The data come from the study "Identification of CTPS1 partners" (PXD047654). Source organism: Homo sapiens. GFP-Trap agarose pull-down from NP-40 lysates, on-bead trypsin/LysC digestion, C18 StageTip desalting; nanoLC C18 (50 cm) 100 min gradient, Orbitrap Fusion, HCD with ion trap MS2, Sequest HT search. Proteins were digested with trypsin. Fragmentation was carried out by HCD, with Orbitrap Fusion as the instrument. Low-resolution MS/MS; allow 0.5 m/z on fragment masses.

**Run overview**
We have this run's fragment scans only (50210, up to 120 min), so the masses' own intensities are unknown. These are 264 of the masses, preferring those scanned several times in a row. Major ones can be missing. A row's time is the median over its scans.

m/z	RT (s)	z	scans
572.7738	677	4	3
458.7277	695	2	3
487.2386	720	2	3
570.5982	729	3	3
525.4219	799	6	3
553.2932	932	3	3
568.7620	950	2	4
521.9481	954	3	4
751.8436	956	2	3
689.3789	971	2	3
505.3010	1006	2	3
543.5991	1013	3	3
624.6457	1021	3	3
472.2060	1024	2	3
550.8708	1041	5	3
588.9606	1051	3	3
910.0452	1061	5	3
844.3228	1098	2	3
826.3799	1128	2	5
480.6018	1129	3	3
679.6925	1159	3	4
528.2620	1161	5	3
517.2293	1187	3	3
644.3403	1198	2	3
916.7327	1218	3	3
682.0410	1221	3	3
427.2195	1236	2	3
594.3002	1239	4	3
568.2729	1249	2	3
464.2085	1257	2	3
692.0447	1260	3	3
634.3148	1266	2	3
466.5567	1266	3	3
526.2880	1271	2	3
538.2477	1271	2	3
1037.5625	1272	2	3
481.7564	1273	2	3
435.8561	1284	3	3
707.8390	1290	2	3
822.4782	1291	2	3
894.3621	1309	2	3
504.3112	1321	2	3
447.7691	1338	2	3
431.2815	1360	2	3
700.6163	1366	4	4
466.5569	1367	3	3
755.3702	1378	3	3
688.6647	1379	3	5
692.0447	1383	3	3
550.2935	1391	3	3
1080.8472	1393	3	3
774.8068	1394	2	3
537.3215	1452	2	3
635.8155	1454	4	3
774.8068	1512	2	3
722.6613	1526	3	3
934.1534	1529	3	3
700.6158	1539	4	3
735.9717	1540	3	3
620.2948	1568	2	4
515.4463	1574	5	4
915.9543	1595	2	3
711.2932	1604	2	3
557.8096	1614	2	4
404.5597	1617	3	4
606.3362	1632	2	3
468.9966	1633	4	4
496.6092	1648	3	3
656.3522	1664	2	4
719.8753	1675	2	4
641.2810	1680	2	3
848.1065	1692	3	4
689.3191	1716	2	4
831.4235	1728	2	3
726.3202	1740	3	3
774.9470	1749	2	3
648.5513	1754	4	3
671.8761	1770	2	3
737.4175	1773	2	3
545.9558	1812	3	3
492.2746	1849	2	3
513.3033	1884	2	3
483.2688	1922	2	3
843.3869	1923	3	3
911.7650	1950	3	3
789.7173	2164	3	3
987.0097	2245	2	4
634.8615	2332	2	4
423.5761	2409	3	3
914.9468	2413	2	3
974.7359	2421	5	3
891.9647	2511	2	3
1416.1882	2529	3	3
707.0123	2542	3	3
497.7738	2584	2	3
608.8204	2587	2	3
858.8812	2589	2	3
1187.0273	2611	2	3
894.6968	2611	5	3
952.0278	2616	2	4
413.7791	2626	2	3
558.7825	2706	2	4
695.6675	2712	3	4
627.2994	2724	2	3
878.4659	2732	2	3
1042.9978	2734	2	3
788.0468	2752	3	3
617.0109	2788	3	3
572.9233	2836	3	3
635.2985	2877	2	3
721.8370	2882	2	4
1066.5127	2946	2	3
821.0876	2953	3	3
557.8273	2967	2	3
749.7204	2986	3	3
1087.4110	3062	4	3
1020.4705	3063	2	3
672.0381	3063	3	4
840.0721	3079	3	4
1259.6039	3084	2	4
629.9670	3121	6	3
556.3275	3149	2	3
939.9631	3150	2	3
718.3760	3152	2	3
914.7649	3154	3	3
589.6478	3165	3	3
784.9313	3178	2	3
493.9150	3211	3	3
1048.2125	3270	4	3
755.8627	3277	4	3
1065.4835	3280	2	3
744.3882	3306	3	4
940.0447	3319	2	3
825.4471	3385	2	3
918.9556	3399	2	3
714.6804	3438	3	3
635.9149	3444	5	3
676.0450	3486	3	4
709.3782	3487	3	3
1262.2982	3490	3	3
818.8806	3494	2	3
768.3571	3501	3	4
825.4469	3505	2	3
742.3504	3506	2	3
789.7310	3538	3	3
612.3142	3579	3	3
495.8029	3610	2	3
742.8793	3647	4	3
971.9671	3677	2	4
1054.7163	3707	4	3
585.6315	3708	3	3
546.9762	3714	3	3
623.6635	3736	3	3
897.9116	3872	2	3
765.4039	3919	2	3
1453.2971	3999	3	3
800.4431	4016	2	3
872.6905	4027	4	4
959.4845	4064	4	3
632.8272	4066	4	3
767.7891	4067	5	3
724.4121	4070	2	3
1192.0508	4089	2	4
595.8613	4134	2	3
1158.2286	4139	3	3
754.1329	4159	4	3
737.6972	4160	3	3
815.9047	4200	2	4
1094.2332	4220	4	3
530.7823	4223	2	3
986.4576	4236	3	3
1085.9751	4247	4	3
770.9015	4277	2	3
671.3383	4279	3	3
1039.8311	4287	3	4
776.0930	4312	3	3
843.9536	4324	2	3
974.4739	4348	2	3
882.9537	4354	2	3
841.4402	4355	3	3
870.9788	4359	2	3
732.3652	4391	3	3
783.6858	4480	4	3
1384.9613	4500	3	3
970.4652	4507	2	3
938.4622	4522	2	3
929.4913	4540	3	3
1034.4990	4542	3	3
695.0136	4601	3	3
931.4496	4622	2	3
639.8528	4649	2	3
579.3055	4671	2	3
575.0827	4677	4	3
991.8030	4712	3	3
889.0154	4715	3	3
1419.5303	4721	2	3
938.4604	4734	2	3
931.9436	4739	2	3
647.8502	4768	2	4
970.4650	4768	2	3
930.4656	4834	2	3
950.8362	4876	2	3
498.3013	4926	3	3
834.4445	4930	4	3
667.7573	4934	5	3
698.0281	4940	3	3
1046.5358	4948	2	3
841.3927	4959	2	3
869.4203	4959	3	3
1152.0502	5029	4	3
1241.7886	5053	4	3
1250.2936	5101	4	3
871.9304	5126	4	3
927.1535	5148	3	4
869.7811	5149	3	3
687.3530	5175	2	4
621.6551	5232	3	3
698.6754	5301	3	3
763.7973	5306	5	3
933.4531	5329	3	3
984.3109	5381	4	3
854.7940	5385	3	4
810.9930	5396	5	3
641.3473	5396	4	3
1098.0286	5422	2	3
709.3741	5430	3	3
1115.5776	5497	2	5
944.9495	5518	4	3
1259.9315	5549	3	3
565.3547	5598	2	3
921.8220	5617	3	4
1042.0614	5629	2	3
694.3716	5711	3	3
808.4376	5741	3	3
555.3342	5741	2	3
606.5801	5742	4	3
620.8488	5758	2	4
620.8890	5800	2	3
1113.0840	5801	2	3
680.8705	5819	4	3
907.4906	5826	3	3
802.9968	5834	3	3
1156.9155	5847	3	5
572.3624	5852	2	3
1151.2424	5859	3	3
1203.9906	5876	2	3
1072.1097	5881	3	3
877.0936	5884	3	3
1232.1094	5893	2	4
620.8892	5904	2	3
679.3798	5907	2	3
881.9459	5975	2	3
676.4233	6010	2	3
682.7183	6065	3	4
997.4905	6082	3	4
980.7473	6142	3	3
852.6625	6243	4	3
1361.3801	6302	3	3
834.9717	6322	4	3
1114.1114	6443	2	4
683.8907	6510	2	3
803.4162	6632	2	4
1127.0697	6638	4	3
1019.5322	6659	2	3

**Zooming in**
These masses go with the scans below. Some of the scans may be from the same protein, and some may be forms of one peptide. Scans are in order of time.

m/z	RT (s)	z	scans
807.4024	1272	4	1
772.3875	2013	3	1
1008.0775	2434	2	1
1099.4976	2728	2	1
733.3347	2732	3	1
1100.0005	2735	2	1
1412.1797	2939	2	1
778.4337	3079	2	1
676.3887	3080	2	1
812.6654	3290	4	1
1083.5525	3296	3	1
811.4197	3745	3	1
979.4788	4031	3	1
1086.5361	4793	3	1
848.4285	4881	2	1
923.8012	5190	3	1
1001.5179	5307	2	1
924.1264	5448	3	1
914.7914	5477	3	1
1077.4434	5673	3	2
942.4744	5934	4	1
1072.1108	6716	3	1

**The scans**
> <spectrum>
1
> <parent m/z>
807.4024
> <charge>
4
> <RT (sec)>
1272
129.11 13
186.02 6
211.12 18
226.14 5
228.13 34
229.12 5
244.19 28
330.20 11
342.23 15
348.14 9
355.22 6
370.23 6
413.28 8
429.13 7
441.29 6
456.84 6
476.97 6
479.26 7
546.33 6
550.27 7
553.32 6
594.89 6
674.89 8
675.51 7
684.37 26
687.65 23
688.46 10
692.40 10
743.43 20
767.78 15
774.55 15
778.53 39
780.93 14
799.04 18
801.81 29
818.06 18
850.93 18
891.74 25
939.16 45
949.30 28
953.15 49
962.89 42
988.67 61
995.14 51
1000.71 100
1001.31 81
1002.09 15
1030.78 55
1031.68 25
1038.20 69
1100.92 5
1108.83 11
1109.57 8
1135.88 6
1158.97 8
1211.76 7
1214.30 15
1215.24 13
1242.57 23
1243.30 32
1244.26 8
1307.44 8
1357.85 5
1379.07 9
Leading candidate: VQNATTKGPNGVYDFSQAHNAKDVPNTQPK (prob. 99%)
Peak labels: 129.11: y1-H2O; 211.12: b2-NH3; 226.14: y2-H2O; 228.13: b2; 244.19: y2; 342.23: b3; 355.22: y3-NH3; 413.28: b4; 594.89: y16+++; 674.89: y12++; 684.37: y6; 687.65: y18+++; 743.43: b7; 774.55: y14++; 818.06: y15++; 891.74: y16++; 939.16: y26+++; 949.30: y17++; 962.89: y27+++; 1000.71: y28+++; 1030.78: y18++; 1100.92: b21++; 1108.83: y20++; 1211.76: y11; 1214.30: y22++; 1242.57: y23++

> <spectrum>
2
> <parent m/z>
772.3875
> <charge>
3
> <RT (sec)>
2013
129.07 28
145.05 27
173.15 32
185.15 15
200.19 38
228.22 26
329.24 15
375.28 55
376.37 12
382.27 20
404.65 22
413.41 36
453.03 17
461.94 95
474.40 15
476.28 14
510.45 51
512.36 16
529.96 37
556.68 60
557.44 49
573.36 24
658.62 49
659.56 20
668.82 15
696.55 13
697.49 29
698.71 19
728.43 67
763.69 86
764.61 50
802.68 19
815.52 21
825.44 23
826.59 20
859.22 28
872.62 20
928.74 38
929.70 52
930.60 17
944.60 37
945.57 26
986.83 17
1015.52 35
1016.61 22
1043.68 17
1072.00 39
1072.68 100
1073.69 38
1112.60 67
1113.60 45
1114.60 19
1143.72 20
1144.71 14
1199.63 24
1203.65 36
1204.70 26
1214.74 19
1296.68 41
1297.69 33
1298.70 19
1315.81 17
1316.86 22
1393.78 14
Leading candidate: ATGNDLRPPPPSPSSDLTHPMK (prob. 99%)
Peak labels: 129.07: y1-H2O; 145.05: a2; 173.15: b2; 375.28: y3; 376.37: y3 isotope; 413.41: b8++; 461.94: b9++; 510.45: b10++; 512.36: y4; 529.96: y15+++; 697.49: y13++; 728.43: b7; 825.44: b8; 872.62: y16++; 986.83: y18++; 1015.52: y9; 1016.61: y9 isotope; 1043.68: y19++; 1072.00: y20++; 1112.60: y10; 1113.60: y10 isotope; 1199.63: y11; 1203.65: b12; 1204.70: b12 isotope; 1296.68: y12; 1297.69: y12 isotope; 1393.78: y13

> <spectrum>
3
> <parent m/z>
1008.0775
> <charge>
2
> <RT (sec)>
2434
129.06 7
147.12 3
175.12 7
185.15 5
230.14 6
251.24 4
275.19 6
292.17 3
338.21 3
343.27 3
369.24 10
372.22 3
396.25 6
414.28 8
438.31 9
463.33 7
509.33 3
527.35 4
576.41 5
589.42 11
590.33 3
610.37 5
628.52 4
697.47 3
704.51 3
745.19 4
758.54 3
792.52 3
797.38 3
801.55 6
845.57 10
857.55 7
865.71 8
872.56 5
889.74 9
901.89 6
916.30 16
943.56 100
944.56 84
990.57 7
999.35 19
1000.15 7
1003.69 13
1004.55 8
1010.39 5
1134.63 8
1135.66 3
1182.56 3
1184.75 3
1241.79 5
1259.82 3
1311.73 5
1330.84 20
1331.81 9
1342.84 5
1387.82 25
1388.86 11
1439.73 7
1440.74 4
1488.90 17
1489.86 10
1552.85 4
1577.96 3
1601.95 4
Leading candidate: LATQLTGPVMPVRNVYKK (prob. 99%)
Peak labels: 129.06: y1-H2O; 147.12: y1; 185.15: b2; 275.19: y2; 396.25: b4-H2O; 414.28: b4; 438.31: y3; 509.33: b5-H2O; 527.35: b5; 610.37: b6-H2O; 628.52: b6; 745.19: y13++; 792.52: y14-H2O++; 801.55: y14++; 865.71: y15++; 916.30: y16++; 999.35: p-H2O++; 1003.69: y8; 1004.55: y8 isotope; 1134.63: y9; 1135.66: y9 isotope; 1330.84: y11; 1331.81: y11 isotope; 1387.82: y12; 1388.86: y12 isotope; 1488.90: y13; 1489.86: y13 isotope; 1577.96: b15; 1601.95: y14

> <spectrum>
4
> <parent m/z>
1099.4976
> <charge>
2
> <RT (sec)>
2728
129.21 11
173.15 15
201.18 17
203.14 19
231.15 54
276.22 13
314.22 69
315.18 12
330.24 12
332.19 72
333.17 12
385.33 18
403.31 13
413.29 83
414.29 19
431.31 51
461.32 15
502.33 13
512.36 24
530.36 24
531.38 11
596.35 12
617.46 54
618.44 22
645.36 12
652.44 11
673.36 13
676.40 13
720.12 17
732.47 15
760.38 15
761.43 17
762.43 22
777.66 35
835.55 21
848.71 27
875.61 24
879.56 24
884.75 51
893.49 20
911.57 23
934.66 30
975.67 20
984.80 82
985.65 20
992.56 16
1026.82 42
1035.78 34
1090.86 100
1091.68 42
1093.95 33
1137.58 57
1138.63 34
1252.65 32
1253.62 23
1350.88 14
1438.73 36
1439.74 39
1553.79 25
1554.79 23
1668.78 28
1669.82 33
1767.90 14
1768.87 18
Leading candidate: TETVVDDWDEEFDRGKEK (prob. 99%)
Peak labels: 129.21: y1-H2O; 203.14: a2; 231.15: b2; 276.22: y2; 314.22: b3-H2O; 332.19: b3; 403.31: a4; 413.29: b4-H2O; 414.29: b4-H2O isotope; 431.31: b4; 461.32: y4; 502.33: a5; 512.36: b5-H2O; 530.36: b5; 617.46: y5; 618.44: y5 isotope; 645.36: b6; 720.12: y11++; 732.47: y6; 760.38: b7; 777.66: y12++; 875.61: y14-H2O++; 879.56: y7; 884.75: y14++; 975.67: y16-H2O++; 984.80: y16++; 1090.86: p-H2O++; 1137.58: y9; 1138.63: y9 isotope; 1252.65: y10; 1253.62: y10 isotope; 1438.73: y11; 1439.74: y11 isotope; 1553.79: y12; 1554.79: y12 isotope; 1668.78: y13; 1669.82: y13 isotope; 1767.90: y14; 1768.87: y14 isotope

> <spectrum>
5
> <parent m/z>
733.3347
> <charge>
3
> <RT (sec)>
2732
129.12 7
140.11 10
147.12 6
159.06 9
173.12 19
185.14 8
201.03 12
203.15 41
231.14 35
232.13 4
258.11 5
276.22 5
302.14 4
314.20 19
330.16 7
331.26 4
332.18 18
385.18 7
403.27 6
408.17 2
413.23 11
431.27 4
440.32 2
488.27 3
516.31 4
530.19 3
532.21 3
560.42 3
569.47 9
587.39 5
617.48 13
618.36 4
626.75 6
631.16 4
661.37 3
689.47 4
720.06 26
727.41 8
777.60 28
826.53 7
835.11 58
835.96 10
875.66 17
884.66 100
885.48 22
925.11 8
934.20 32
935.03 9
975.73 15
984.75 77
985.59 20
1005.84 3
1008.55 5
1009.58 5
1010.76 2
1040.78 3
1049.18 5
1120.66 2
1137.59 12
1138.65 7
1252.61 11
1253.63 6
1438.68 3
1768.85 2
Same neutral mass as scan 4, at another charge and at about the same time. Shared peaks include scan 4's y5, y9, y10, y11, y11++, y12++, y14++ and y16++.
Leading candidate: TETVVDDWDEEFDRGKEK (prob. 99%)
Peak labels: 129.12: y1-H2O; 147.12: y1; 159.06: imm. W; 203.15: a2; 231.14: b2; 258.11: y2-H2O; 276.22: y2; 314.20: b3-H2O; 332.18: b3; 403.27: a4; 413.23: b4-H2O; 431.27: b4; 440.32: y7++; 530.19: b5; 560.42: y9-H2O++; 569.47: y9++; 617.48: y5; 618.36: y5 isotope; 626.75: y10++; 720.06: y11++; 727.41: p-H2O+++; 777.60: y12++; 835.11: y13++; 875.66: y14-H2O++; 884.66: y14++; 925.11: y15-H2O++; 934.20: y15++; 975.73: y16-H2O++; 984.75: y16++; 1008.55: y8; 1049.18: y17++; 1137.59: y9; 1138.65: y9 isotope; 1252.61: y10; 1253.63: y10 isotope; 1438.68: y11

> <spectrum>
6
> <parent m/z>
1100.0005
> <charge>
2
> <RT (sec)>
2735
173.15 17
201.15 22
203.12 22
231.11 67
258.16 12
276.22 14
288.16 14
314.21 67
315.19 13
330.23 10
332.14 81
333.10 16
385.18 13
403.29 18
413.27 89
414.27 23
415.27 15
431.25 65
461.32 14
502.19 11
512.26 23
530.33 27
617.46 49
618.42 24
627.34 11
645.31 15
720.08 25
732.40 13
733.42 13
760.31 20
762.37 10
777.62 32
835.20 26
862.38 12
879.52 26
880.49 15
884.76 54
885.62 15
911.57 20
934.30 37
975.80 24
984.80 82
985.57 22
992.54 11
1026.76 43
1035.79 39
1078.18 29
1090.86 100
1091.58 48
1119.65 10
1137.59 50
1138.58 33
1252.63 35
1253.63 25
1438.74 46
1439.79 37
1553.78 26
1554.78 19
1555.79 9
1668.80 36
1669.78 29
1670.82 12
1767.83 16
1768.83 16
Leading candidate: TETVVDDWDEEFDRGKEK at M+1 (prob. 99%)
Peak labels: 203.12: a2; 231.11: b2; 258.16: y2-H2O; 276.22: y2; 314.21: b3-H2O; 332.14: b3; 403.29: a4; 413.27: b4-H2O; 414.27: b4-H2O isotope; 431.25: b4; 461.32: y4; 512.26: b5-H2O; 530.33: b5; 617.46: y5; 618.42: y5 isotope; 627.34: b6-H2O; 645.31: b6; 720.08: y11++; 732.40: y6; 760.31: b7; 777.62: y12++; 835.20: y13++; 879.52: y7; 880.49: y7 isotope; 884.76: y14++; 934.30: y15++; 984.80: y16++; 1026.76: b17++; 1090.86: p-H2O++; 1119.65: y9-H2O; 1137.59: y9; 1138.58: y9 isotope; 1252.63: y10; 1253.63: y10 isotope; 1438.74: y11; 1439.79: y11 isotope; 1553.78: y12; 1554.78: y12 isotope; 1668.80: y13; 1669.78: y13 isotope; 1767.83: y14; 1768.83: y14 isotope

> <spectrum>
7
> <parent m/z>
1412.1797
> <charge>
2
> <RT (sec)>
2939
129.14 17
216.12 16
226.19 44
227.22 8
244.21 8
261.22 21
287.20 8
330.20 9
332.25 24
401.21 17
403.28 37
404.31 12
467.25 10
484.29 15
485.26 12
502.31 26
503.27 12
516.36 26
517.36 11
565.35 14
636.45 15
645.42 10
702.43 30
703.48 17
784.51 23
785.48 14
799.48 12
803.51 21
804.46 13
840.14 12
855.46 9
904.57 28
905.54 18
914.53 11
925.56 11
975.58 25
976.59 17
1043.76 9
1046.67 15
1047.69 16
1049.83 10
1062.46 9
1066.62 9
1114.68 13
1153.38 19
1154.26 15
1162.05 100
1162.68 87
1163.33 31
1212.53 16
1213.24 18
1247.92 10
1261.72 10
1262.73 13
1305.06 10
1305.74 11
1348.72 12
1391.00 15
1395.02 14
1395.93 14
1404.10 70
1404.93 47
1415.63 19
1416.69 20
Leading candidate: SQNATPKGPNAAYDFSQAATTGELAANK (prob. 99%)
Peak labels: 129.14: y1-H2O; 216.12: b2; 244.21: y2-NH3; 261.22: y2; 330.20: b3; 332.25: y3; 401.21: b4; 403.28: y4; 404.31: y4 isotope; 484.29: b5-H2O; 502.31: b5; 516.36: y5; 517.36: y5 isotope; 645.42: y6; 702.43: y7; 703.48: y7 isotope; 784.51: b8; 803.51: y8; 804.46: y8 isotope; 904.57: y9; 905.54: y9 isotope; 975.58: y10; 976.59: y10 isotope; 1046.67: y11; 1066.62: b11; 1162.05: y23++; 1247.92: y25++; 1261.72: y13; 1404.10: p-NH3++; 1415.63: b14; 1416.69: b14 isotope

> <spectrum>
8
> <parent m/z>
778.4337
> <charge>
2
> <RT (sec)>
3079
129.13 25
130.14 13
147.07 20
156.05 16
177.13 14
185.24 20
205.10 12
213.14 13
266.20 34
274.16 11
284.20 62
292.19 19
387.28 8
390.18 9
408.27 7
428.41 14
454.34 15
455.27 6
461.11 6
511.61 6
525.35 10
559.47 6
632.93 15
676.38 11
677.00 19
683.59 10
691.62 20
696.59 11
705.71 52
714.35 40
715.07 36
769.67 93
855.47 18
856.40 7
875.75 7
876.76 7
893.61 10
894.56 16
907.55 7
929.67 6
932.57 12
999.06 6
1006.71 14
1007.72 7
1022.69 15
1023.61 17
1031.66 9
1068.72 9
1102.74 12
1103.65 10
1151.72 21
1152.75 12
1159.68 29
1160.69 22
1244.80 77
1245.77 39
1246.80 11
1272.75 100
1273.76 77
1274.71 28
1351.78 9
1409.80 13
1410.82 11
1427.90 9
Leading candidate: GFSLEELRVAGIHK (prob. 99%)
Peak labels: 129.13: y1-H2O; 147.07: y1; 177.13: a2; 205.10: b2; 266.20: y2-H2O; 274.16: b3-H2O; 284.20: y2; 292.19: b3; 387.28: b4-H2O; 454.34: y4; 455.27: y4 isotope; 525.35: y5; 632.93: y11++; 676.38: y12++; 705.71: b13++; 769.67: p-H2O++; 875.75: y8-H2O; 893.61: y8; 932.57: b8; 1022.69: y9; 1031.66: b9; 1102.74: b10; 1103.65: b10 isotope; 1151.72: y10; 1152.75: y10 isotope; 1159.68: b11; 1160.69: b11 isotope; 1244.80: a12; 1272.75: b12; 1273.76: b12 isotope; 1351.78: y12; 1409.80: b13; 1410.82: b13 isotope

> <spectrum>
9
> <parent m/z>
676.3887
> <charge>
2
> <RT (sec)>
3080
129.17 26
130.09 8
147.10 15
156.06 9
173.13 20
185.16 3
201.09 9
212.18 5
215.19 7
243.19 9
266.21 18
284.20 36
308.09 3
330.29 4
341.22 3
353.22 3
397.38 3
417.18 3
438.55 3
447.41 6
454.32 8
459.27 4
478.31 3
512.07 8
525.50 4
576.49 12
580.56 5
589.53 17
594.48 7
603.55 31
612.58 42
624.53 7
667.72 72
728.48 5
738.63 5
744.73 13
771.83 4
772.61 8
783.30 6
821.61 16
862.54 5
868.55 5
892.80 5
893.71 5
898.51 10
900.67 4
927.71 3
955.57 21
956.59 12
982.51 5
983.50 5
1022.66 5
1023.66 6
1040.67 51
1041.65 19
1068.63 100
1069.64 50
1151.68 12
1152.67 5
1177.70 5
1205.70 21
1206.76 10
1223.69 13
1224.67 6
Relative to scan 8, this peptide measures about 204.09 Da lighter. The peaks in common include scan 8's y1, y2, y4, y8, y9 and y10. Shifted by that mass: scan 8's b8 to 728.48 (b6 here), b10 to 898.51 (b8 here), b11 to 955.57 (b9 here), b12 to 1068.63 (b10 here), b13 to 1205.70 (b11 here).
Leading candidate: SLEELRVAGIHK (prob. 99%)
Peak labels: 129.17: y1-H2O; 147.10: y1; 173.13: a2; 201.09: b2; 266.21: y2-H2O; 284.20: y2; 330.29: b3; 397.38: y3; 447.41: y8++; 454.32: y4; 459.27: b4; 512.07: y9++; 576.49: y10++; 603.55: b11++; 667.72: p-H2O++; 728.48: b6; 893.71: y8; 898.51: b8; 955.57: b9; 956.59: b9 isotope; 1022.66: y9; 1040.67: a10; 1068.63: b10; 1069.64: b10 isotope; 1151.68: y10; 1152.67: y10 isotope; 1177.70: a11; 1205.70: b11; 1206.76: b11 isotope

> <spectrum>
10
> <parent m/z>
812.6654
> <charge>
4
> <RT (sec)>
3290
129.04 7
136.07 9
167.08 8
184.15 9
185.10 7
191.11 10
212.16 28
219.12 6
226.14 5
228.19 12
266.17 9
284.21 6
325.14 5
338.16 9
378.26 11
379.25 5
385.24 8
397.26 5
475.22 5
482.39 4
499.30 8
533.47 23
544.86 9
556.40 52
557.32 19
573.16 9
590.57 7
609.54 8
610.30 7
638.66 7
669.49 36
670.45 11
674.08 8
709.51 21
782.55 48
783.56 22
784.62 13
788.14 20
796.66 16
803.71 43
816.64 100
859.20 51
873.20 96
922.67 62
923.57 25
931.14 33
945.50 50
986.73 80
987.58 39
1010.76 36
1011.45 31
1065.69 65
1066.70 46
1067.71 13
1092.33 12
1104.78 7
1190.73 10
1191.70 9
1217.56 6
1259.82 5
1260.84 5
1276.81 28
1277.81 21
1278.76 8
Leading candidate: SLHHTQNDHFQNDGIVQPNPSVLIGNPIR (prob. 99%)
Peak labels: 338.16: b3; 385.24: y3; 475.22: b4; 482.39: y4-NH3; 499.30: y4; 533.47: y10++; 544.86: b14+++; 556.40: y5; 557.32: y5 isotope; 590.57: y11++; 609.54: b10++; 669.49: y6; 670.45: y6 isotope; 782.55: y7; 783.56: y7 isotope; 788.14: b13++; 816.64: b14++; 873.20: b15++; 922.67: b16++; 986.73: b17++; 1065.69: y10; 1066.70: y10 isotope; 1092.33: b19++; 1217.56: b10; 1259.82: y12-NH3; 1260.84: y12-NH3 isotope; 1276.81: y12; 1277.81: y12 isotope

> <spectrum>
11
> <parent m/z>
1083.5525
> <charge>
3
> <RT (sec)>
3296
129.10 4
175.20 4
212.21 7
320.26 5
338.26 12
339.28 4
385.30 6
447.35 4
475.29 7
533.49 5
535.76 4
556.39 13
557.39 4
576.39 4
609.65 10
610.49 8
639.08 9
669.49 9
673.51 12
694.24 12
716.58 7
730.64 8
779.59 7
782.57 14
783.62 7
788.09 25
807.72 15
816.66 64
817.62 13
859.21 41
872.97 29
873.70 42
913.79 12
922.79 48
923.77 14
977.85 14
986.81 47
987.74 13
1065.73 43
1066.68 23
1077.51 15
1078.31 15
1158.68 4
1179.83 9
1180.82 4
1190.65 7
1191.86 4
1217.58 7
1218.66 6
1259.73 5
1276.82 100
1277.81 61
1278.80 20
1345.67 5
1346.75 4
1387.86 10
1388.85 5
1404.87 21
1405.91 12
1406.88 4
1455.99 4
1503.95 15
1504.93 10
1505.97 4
Leading candidate: SLHHTQNDHFQNDGIVQPNPSVLIGNPIR at M+1 (prob. 95%)
Peak labels: 175.20: y1; 320.26: b3-H2O; 338.26: b3; 385.30: y3; 447.35: a4; 475.29: b4; 533.49: y10++; 535.76: b9++; 556.39: y5; 557.39: y5 isotope; 576.39: b5; 609.65: b10++ or b16-H2O+++; 639.08: y12++; 669.49: y6; 673.51: b11++; 730.64: b12++; 782.57: y7; 783.62: y7 isotope; 788.09: b13++; 807.72: b14-H2O++ or b14-NH3++; 816.66: b14++; 872.97: b15++; 913.79: b16-H2O++ or b16-NH3++; 922.79: b16++; 977.85: b17-H2O++ or b17-NH3++; 986.81: b17++; 1065.73: y10; 1066.68: y10 isotope; 1077.51: p-H2O+++; 1179.83: y11; 1180.82: y11 isotope; 1217.58: b10; 1218.66: b10 isotope; 1259.73: y12-NH3; 1276.82: y12; 1277.81: y12 isotope; 1345.67: b11; 1404.87: y13; 1405.91: y13 isotope; 1455.99: y26++; 1503.95: y14; 1504.93: y14 isotope

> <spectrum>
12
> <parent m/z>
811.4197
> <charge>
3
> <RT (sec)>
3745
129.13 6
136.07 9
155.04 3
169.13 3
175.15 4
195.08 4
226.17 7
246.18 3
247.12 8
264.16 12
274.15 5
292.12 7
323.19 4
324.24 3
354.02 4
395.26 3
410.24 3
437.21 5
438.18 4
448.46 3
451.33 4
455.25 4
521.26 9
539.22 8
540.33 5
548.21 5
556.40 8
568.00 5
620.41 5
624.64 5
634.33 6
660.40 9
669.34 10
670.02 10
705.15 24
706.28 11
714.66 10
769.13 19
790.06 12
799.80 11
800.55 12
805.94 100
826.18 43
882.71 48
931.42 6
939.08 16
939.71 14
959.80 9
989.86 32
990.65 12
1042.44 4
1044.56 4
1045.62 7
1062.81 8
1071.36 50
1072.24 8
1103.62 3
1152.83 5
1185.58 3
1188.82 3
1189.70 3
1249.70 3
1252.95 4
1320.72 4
Leading candidate: QYYTLLNKAPEYLHRFYGR (prob. 99%)
Peak labels: 136.07: imm. Y; 175.15: y1; 264.16: a2; 274.15: b2-H2O; 292.12: b2; 395.26: y3; 437.21: b3-H2O; 455.25: b3; 548.21: b9++; 660.40: y16+++ or y10-H2O++; 669.34: b5 or y10++; 705.15: y11++; 714.66: y17+++; 769.13: y12++; 799.80: b13++; 826.18: y13++; 882.71: y14++; 931.42: y7-NH3; 939.08: y15++; 989.86: y16++; 1071.36: y17++; 1152.83: y18++

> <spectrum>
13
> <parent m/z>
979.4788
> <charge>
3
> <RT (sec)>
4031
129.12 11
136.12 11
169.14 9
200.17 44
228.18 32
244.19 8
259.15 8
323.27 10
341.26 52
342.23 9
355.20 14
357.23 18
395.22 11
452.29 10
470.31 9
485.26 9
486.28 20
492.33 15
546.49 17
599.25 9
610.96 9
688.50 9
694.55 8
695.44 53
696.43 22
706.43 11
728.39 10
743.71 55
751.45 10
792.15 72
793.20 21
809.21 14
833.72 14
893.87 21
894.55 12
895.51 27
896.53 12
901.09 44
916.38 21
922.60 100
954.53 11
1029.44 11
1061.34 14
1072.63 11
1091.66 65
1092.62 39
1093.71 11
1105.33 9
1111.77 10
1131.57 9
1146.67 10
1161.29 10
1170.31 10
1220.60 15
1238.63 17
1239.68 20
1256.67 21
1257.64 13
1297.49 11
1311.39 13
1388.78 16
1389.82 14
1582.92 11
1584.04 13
Leading candidate: NLEELEEKSTT[Phospho]PPPAEPVSLPQEPPK (prob. 40%) / NLEELEEKS[Phospho]TTPPPAEPVSLPQEPPK (prob. 40%) / NLEELEEKST[Phospho]TPPPAEPVSLPQEPPK (prob. 15%)
The doubt is over which residue is modified.
Peak labels (top candidate): 129.12: y1-H2O; 200.17: a2; 228.18: b2; 244.19: y2; 323.27: y3-H2O; 341.26: y3; 357.23: b3; 452.29: y4-H2O; 470.31: y4; 486.28: b4; 546.49: y10++; 599.25: b5; 610.96: y11++; 695.44: y6; 696.43: y6 isotope; 728.39: b6; 743.71: y14++; 792.15: y15++; 833.72: y16-H3PO4++; 895.51: y8; 896.53: y8 isotope; 1072.63: b9 or b20-H3PO4++; 1091.66: y10; 1092.62: y10 isotope; 1105.33: y20++; 1170.31: b21++; 1220.60: y11; 1256.67: b11-H3PO4; 1257.64: b11-H3PO4 isotope; 1388.78: y13; 1389.82: y13 isotope; 1582.92: y15; 1584.04: y15 isotope

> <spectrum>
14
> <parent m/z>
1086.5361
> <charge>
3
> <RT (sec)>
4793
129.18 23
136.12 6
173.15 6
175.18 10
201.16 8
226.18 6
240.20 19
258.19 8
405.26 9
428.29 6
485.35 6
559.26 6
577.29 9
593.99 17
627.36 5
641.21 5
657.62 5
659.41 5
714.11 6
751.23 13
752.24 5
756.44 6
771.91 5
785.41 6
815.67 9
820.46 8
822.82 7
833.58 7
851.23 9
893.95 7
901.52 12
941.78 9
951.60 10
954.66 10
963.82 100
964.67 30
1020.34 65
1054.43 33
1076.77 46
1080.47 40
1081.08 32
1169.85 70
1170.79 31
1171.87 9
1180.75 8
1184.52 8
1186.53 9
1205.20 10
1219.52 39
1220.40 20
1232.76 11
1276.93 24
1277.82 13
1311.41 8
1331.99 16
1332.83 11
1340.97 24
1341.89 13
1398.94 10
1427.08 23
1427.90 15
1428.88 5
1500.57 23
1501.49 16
Leading candidate: EKFGDQDVWILPQAEWQ[Deamidated]PGETLRGTAER (prob. 70%) / EKFGDQDVWILPQ[Deamidated]AEWQPGETLRGTAER (prob. 15%)
The doubt is over which residue is modified.
Peak labels (top candidate): 175.18: y1; 240.20: b2-H2O; 258.19: b2; 405.26: b3; 559.26: b5-H2O; 577.29: b5; 593.99: y11++; 751.23: y13++; 785.41: y7-NH3; 815.67: y14++; 820.46: b7; 851.23: y15++; 901.52: b8-H2O; 963.82: y17++; 1020.34: y18++; 1076.77: y19++ or b18-NH3++; 1080.47: p-H2O+++; 1169.85: y20++; 1186.53: y11; 1219.52: y21++; 1276.93: y22++ or b22-NH3++; 1340.97: y23++; 1398.94: y24++; 1427.08: y25++; 1500.57: y26++

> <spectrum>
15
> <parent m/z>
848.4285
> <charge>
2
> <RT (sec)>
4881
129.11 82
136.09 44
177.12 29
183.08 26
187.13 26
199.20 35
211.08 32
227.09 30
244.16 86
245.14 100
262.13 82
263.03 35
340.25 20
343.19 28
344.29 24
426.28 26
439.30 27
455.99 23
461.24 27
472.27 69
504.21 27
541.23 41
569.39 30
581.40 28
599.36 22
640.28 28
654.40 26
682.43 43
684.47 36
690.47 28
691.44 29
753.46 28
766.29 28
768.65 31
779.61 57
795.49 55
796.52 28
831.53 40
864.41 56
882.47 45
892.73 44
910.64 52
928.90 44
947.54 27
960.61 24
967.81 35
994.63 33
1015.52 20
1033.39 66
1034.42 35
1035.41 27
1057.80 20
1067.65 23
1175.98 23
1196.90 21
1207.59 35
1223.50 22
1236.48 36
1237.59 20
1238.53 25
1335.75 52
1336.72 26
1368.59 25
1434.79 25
Leading candidate: ITKEPIIDYFDVQD (prob. 99%)
Peak labels: 136.09: imm. Y; 187.13: a2; 245.14: y2-NH3; 262.13: y2; 343.19: b3 or y3-H2O; 455.99: b8++; 472.27: b4; 569.39: b5; 654.40: a6; 682.43: b6; 795.49: b7; 796.52: b7 isotope; 910.64: b8; 1335.75: b11; 1336.72: b11 isotope; 1434.79: b12

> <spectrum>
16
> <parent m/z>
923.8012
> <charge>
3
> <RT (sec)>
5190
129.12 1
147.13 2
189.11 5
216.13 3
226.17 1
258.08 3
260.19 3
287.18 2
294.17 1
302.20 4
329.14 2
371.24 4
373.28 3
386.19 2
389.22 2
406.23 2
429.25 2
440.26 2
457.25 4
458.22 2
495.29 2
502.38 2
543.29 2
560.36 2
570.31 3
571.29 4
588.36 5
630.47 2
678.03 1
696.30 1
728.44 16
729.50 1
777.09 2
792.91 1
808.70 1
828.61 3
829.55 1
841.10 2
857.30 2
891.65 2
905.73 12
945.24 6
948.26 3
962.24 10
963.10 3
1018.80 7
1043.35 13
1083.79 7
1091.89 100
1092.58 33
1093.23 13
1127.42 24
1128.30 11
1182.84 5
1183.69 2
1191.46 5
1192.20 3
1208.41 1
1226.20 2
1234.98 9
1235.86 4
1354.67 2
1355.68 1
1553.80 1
Leading candidate: MGLSQAPPVSWNGERESDVVQELLK (prob. 99%)
Peak labels: 189.11: b2; 260.19: y2; 302.20: b3; 371.24: b4-H2O; 373.28: y3; 389.22: b4; 560.36: a6; 570.31: b6-H2O; 571.29: b6-NH3; 588.36: b6; 630.47: y5; 828.61: y7; 829.55: y7 isotope; 945.24: y16++; 962.24: b18-H2O++; 1043.35: y18++; 1091.89: y19++; 1127.42: y20++; 1191.46: y21++; 1234.98: y22++

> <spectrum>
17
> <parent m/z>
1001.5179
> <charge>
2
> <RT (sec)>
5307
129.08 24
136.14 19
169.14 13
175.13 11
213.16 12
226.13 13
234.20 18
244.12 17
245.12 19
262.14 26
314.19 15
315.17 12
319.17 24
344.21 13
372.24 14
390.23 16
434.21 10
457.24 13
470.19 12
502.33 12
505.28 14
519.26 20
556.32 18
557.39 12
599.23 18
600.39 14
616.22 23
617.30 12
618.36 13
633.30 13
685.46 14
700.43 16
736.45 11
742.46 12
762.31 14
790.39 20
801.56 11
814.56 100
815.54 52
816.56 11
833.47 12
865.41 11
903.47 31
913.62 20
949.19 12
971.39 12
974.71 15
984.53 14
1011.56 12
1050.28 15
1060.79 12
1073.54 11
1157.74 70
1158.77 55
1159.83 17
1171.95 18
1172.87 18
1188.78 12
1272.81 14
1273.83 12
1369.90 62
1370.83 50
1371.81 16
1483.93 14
Leading candidate: LVTC[Dioxidation]LAGDLLQVQPEQSR (prob. 85%)
Peak labels: 175.13: y1; 213.16: b2; 244.12: y2-H2O; 245.12: y2-NH3; 262.14: y2; 314.19: b3; 372.24: y3-H2O; 390.23: y3; 519.26: y4; 599.23: y5-NH3 or y10++; 616.22: y5; 633.30: b6; 685.46: y12++; 971.39: y8; 1369.90: y12; 1370.83: y12 isotope; 1483.93: b14

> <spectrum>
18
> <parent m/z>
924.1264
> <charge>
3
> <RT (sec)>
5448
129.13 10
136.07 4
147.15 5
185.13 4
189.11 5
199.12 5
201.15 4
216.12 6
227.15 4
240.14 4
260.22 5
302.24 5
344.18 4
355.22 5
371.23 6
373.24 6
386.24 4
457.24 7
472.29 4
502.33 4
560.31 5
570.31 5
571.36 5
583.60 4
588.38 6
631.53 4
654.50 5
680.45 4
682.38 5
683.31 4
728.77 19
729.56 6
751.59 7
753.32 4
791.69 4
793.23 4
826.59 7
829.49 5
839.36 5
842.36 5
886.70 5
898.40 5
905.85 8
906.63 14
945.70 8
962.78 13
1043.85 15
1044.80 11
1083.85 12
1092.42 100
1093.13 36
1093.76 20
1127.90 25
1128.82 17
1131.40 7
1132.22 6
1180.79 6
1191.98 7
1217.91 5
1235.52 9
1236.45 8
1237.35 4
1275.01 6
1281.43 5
Leading candidate: MGLSQAPPVSWN[Deamidated]GERESDVVQELLK (prob. 45%) / MGLSQAPPVSWNGERESDVVQ[Deamidated]ELLK (prob. 40%)
The doubt is over which residue is modified.
Peak labels (top candidate): 129.13: y1-H2O; 147.15: y1; 189.11: b2; 260.22: y2; 302.24: b3; 355.22: y3-H2O; 371.23: b4-H2O; 373.24: y3; 472.29: y8++; 502.33: y4; 570.31: b6-H2O; 588.38: b6; 728.77: b14++ or y19+++; 751.59: y13++; 945.70: y16++; 962.78: b18-H2O++; 1043.85: y18++; 1083.85: y19-NH3++; 1092.42: y19++; 1127.90: y20++; 1235.52: y22++

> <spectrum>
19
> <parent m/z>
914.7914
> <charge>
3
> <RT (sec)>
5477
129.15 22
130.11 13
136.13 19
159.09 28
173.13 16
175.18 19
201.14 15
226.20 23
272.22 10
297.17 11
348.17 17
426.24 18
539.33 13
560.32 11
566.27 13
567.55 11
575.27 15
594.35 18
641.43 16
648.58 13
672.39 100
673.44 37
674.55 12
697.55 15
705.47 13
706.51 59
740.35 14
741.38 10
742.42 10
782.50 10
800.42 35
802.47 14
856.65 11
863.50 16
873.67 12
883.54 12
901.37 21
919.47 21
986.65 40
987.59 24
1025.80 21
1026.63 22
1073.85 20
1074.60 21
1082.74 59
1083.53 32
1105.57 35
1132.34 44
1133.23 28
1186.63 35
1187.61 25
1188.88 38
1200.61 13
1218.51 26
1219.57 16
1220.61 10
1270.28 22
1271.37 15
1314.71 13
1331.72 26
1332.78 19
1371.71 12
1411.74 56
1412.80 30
Leading candidate: EKFGDQDVWILPQAEWQPGETLR (prob. 99%)
Peak labels: 159.09: imm. W; 175.18: y1; 560.32: b5-NH3; 575.27: y5; 672.39: y6; 673.44: y6 isotope; 697.55: y12-H2O++; 705.47: b6; 706.51: y12++; 782.50: y7-H2O; 800.42: y7; 802.47: b7-H2O; 901.37: b8-H2O; 919.47: b8; 986.65: y8; 987.59: y8 isotope; 1074.60: y18-H2O++; 1105.57: b9; 1132.34: y19-H2O++; 1186.63: y10; 1187.61: y10 isotope; 1200.61: b10-H2O; 1218.51: b10; 1219.57: b10 isotope; 1314.71: y11; 1331.72: b11; 1332.78: b11 isotope; 1411.74: y12; 1412.80: y12 isotope

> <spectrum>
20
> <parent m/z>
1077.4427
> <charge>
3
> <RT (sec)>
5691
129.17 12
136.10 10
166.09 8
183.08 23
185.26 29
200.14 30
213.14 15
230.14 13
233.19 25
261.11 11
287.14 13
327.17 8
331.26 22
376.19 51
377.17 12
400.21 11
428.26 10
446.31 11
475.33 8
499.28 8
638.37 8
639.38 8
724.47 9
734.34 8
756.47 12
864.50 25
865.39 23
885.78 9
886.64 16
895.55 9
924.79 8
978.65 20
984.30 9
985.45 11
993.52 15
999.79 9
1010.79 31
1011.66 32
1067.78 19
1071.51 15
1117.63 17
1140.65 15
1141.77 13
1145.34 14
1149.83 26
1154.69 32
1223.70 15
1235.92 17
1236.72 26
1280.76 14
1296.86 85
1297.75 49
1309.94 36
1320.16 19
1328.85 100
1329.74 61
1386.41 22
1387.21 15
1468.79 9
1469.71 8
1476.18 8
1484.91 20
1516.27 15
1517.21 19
Leading candidate: AQPYDPNFYDETYDYGGFTMM[Oxidation]FDDRR (prob. 50%) / AQPYDPNFYDETYDYGGFTM[Oxidation]MFDDRR (prob. 40%)
The doubt is over which residue is modified.
Peak labels (top candidate): 136.10: imm. Y; 166.09: y2++; 183.08: b2-NH3; 200.14: b2; 331.26: y2; 428.26: y3-H2O or y6++; 446.31: y3; 756.47: y12++; 895.55: y14++; 924.79: y22+++; 1010.79: y16++; 1067.78: y17++; 1071.51: p-H2O+++; 1140.65: y18-H2O++; 1149.83: y18++; 1328.85: y21++; 1386.41: y22++; 1516.27: y24++

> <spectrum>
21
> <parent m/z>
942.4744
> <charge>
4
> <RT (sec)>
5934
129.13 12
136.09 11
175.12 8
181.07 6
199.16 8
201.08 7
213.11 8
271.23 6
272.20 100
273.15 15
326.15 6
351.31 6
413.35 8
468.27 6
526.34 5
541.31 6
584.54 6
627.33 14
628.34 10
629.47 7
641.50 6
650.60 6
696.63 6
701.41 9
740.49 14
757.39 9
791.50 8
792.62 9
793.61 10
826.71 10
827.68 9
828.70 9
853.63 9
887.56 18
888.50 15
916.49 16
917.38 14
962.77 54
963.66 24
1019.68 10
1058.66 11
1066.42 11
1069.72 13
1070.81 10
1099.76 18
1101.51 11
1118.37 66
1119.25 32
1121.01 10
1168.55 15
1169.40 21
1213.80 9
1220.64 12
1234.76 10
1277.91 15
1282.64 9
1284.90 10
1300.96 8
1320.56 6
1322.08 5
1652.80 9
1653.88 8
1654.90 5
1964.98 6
Leading candidate: IKDNGVLFPDISMTPTIPWSPNRQWDEQLDPR at M+1 (prob. 85%)
Peak labels: 175.12: y1; 272.20: y2; 627.33: b6; 650.60: b12++; 740.49: b7; 757.39: y6; 887.56: b8; 962.77: y15++; 1058.66: y8; 1069.72: y17++; 1099.76: b10; 1118.37: y18++; 1168.55: y19++ or y9-H2O; 1277.91: y21++; 1282.64: b12-NH3

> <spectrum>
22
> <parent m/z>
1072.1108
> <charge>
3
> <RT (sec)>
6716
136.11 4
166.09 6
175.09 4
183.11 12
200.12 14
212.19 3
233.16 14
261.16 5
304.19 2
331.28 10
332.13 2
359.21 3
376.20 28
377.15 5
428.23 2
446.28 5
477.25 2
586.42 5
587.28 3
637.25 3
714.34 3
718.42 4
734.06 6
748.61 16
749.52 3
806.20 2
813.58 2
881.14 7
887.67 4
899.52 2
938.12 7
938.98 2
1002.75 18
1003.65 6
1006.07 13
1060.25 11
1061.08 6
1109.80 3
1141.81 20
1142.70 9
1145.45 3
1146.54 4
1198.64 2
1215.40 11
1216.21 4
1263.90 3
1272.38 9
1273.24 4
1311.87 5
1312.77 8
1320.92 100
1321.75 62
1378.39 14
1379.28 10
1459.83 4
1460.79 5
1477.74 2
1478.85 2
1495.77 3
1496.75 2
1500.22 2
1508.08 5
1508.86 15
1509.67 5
Leading candidate: AQPYDPNFYDETYDYGGFTMMFDDRR (prob. 99%)
Peak labels: 136.11: imm. Y; 166.09: y2++; 175.09: y1; 183.11: b2-NH3; 200.12: b2; 331.28: y2; 428.23: y3-H2O; 446.28: y3; 748.61: y12++; 887.67: y14++; 938.12: y15++; 1002.75: y16++; 1006.07: y24+++; 1060.25: y17++; 1141.81: y18++; 1215.40: y19++; 1272.38: y20++; 1320.92: y21++; 1378.39: y22++; 1459.83: y23++; 1477.74: y12-H2O; 1495.77: y12; 1496.75: y12 isotope; 1508.08: y24++

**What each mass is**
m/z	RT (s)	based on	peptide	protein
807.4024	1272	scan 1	VQNATTKGPNGVYDFSQAHNAKDVPNTQPK	MAGED1
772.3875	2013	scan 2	ATGNDLRPPPPSPSSDLTHPMK	USP36
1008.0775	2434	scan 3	LATQLTGPVMPVRNVYKK	RPL13
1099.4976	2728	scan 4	TETVVDDWDEEFDRGKEK	USP36
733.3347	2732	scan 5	TETVVDDWDEEFDRGKEK	USP36
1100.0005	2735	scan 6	TETVVDDWDEEFDRGKEK at M+1	USP36
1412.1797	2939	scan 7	SQNATPKGPNAAYDFSQAATTGELAANK	MAGED1
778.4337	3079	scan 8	GFSLEELRVAGIHK	RPL13
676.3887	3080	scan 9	SLEELRVAGIHK	RPL13
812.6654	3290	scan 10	SLHHTQNDHFQNDGIVQPNPSVLIGNPIR	HELZ
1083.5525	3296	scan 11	SLHHTQNDHFQNDGIVQPNPSVLIGNPIR at M+1	HELZ
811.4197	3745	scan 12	QYYTLLNKAPEYLHRFYGR	G3BP2
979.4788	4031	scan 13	NLEELEEKSTT[Phospho]PPPAEPVSLPQEPPK (site uncertain)	G3BP2
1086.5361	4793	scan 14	EKFGDQDVWILPQAEWQ[Deamidated]PGETLRGTAER (site uncertain)	MRPL46
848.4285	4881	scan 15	ITKEPIIDYFDVQD	NFX1
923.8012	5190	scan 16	MGLSQAPPVSWNGERESDVVQELLK	USP36
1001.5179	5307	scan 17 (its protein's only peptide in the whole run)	LVTC[Dioxidation]LAGDLLQVQPEQSR	KLHL30 (rests on one peptide)
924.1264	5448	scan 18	MGLSQAPPVSWN[Deamidated]GERESDVVQELLK (site uncertain)	USP36
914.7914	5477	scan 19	EKFGDQDVWILPQAEWQPGETLR	MRPL46
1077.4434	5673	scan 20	AQPYDPNFYDETYDYGGFTMM[Oxidation]FDDRR (site uncertain)	HNRNPK
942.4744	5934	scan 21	IKDNGVLFPDISMTPTIPWSPNRQWDEQLDPR at M+1	HELZ
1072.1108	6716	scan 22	AQPYDPNFYDETYDYGGFTMMFDDRR	HNRNPK

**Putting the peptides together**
- Scans 1 and 7: 2 peptides of Melanoma-associated antigen D1 (MAGED1, Q9Y5V3). These scans cover residues 80-109 and 114-141 of its 778 residues.
- Scans 2, 4, 5, 6, 16 and 18: 3 peptides of Ubiquitin carboxyl-terminal hydrolase 36 (USP36, Q9P275). These scans cover residues 702-723, 1007-1031 and 1065-1082 of its 1123 residues.
- Scans 3, 8 and 9: 3 peptides of Large ribosomal subunit protein eL13 (RPL13, P26373). These scans cover residues 75-88 and 146-163 of its 211 residues.
- Scans 10, 11 and 21: 2 peptides of Probable helicase with zinc finger domain (HELZ, P42694). These scans cover residues 610-641 and 1132-1160 of its 1942 residues.
- Scans 12 and 13: 2 peptides of Ras GTPase-activating protein-binding protein 2 (G3BP2, Q9UN86). These scans cover residues 18-36 and 217-242 of its 482 residues.
- Scans 14 and 19: 2 peptides of Large ribosomal subunit protein mL46 (MRPL46, Q9H2W6). These scans cover residues 163-190 of its 279 residues.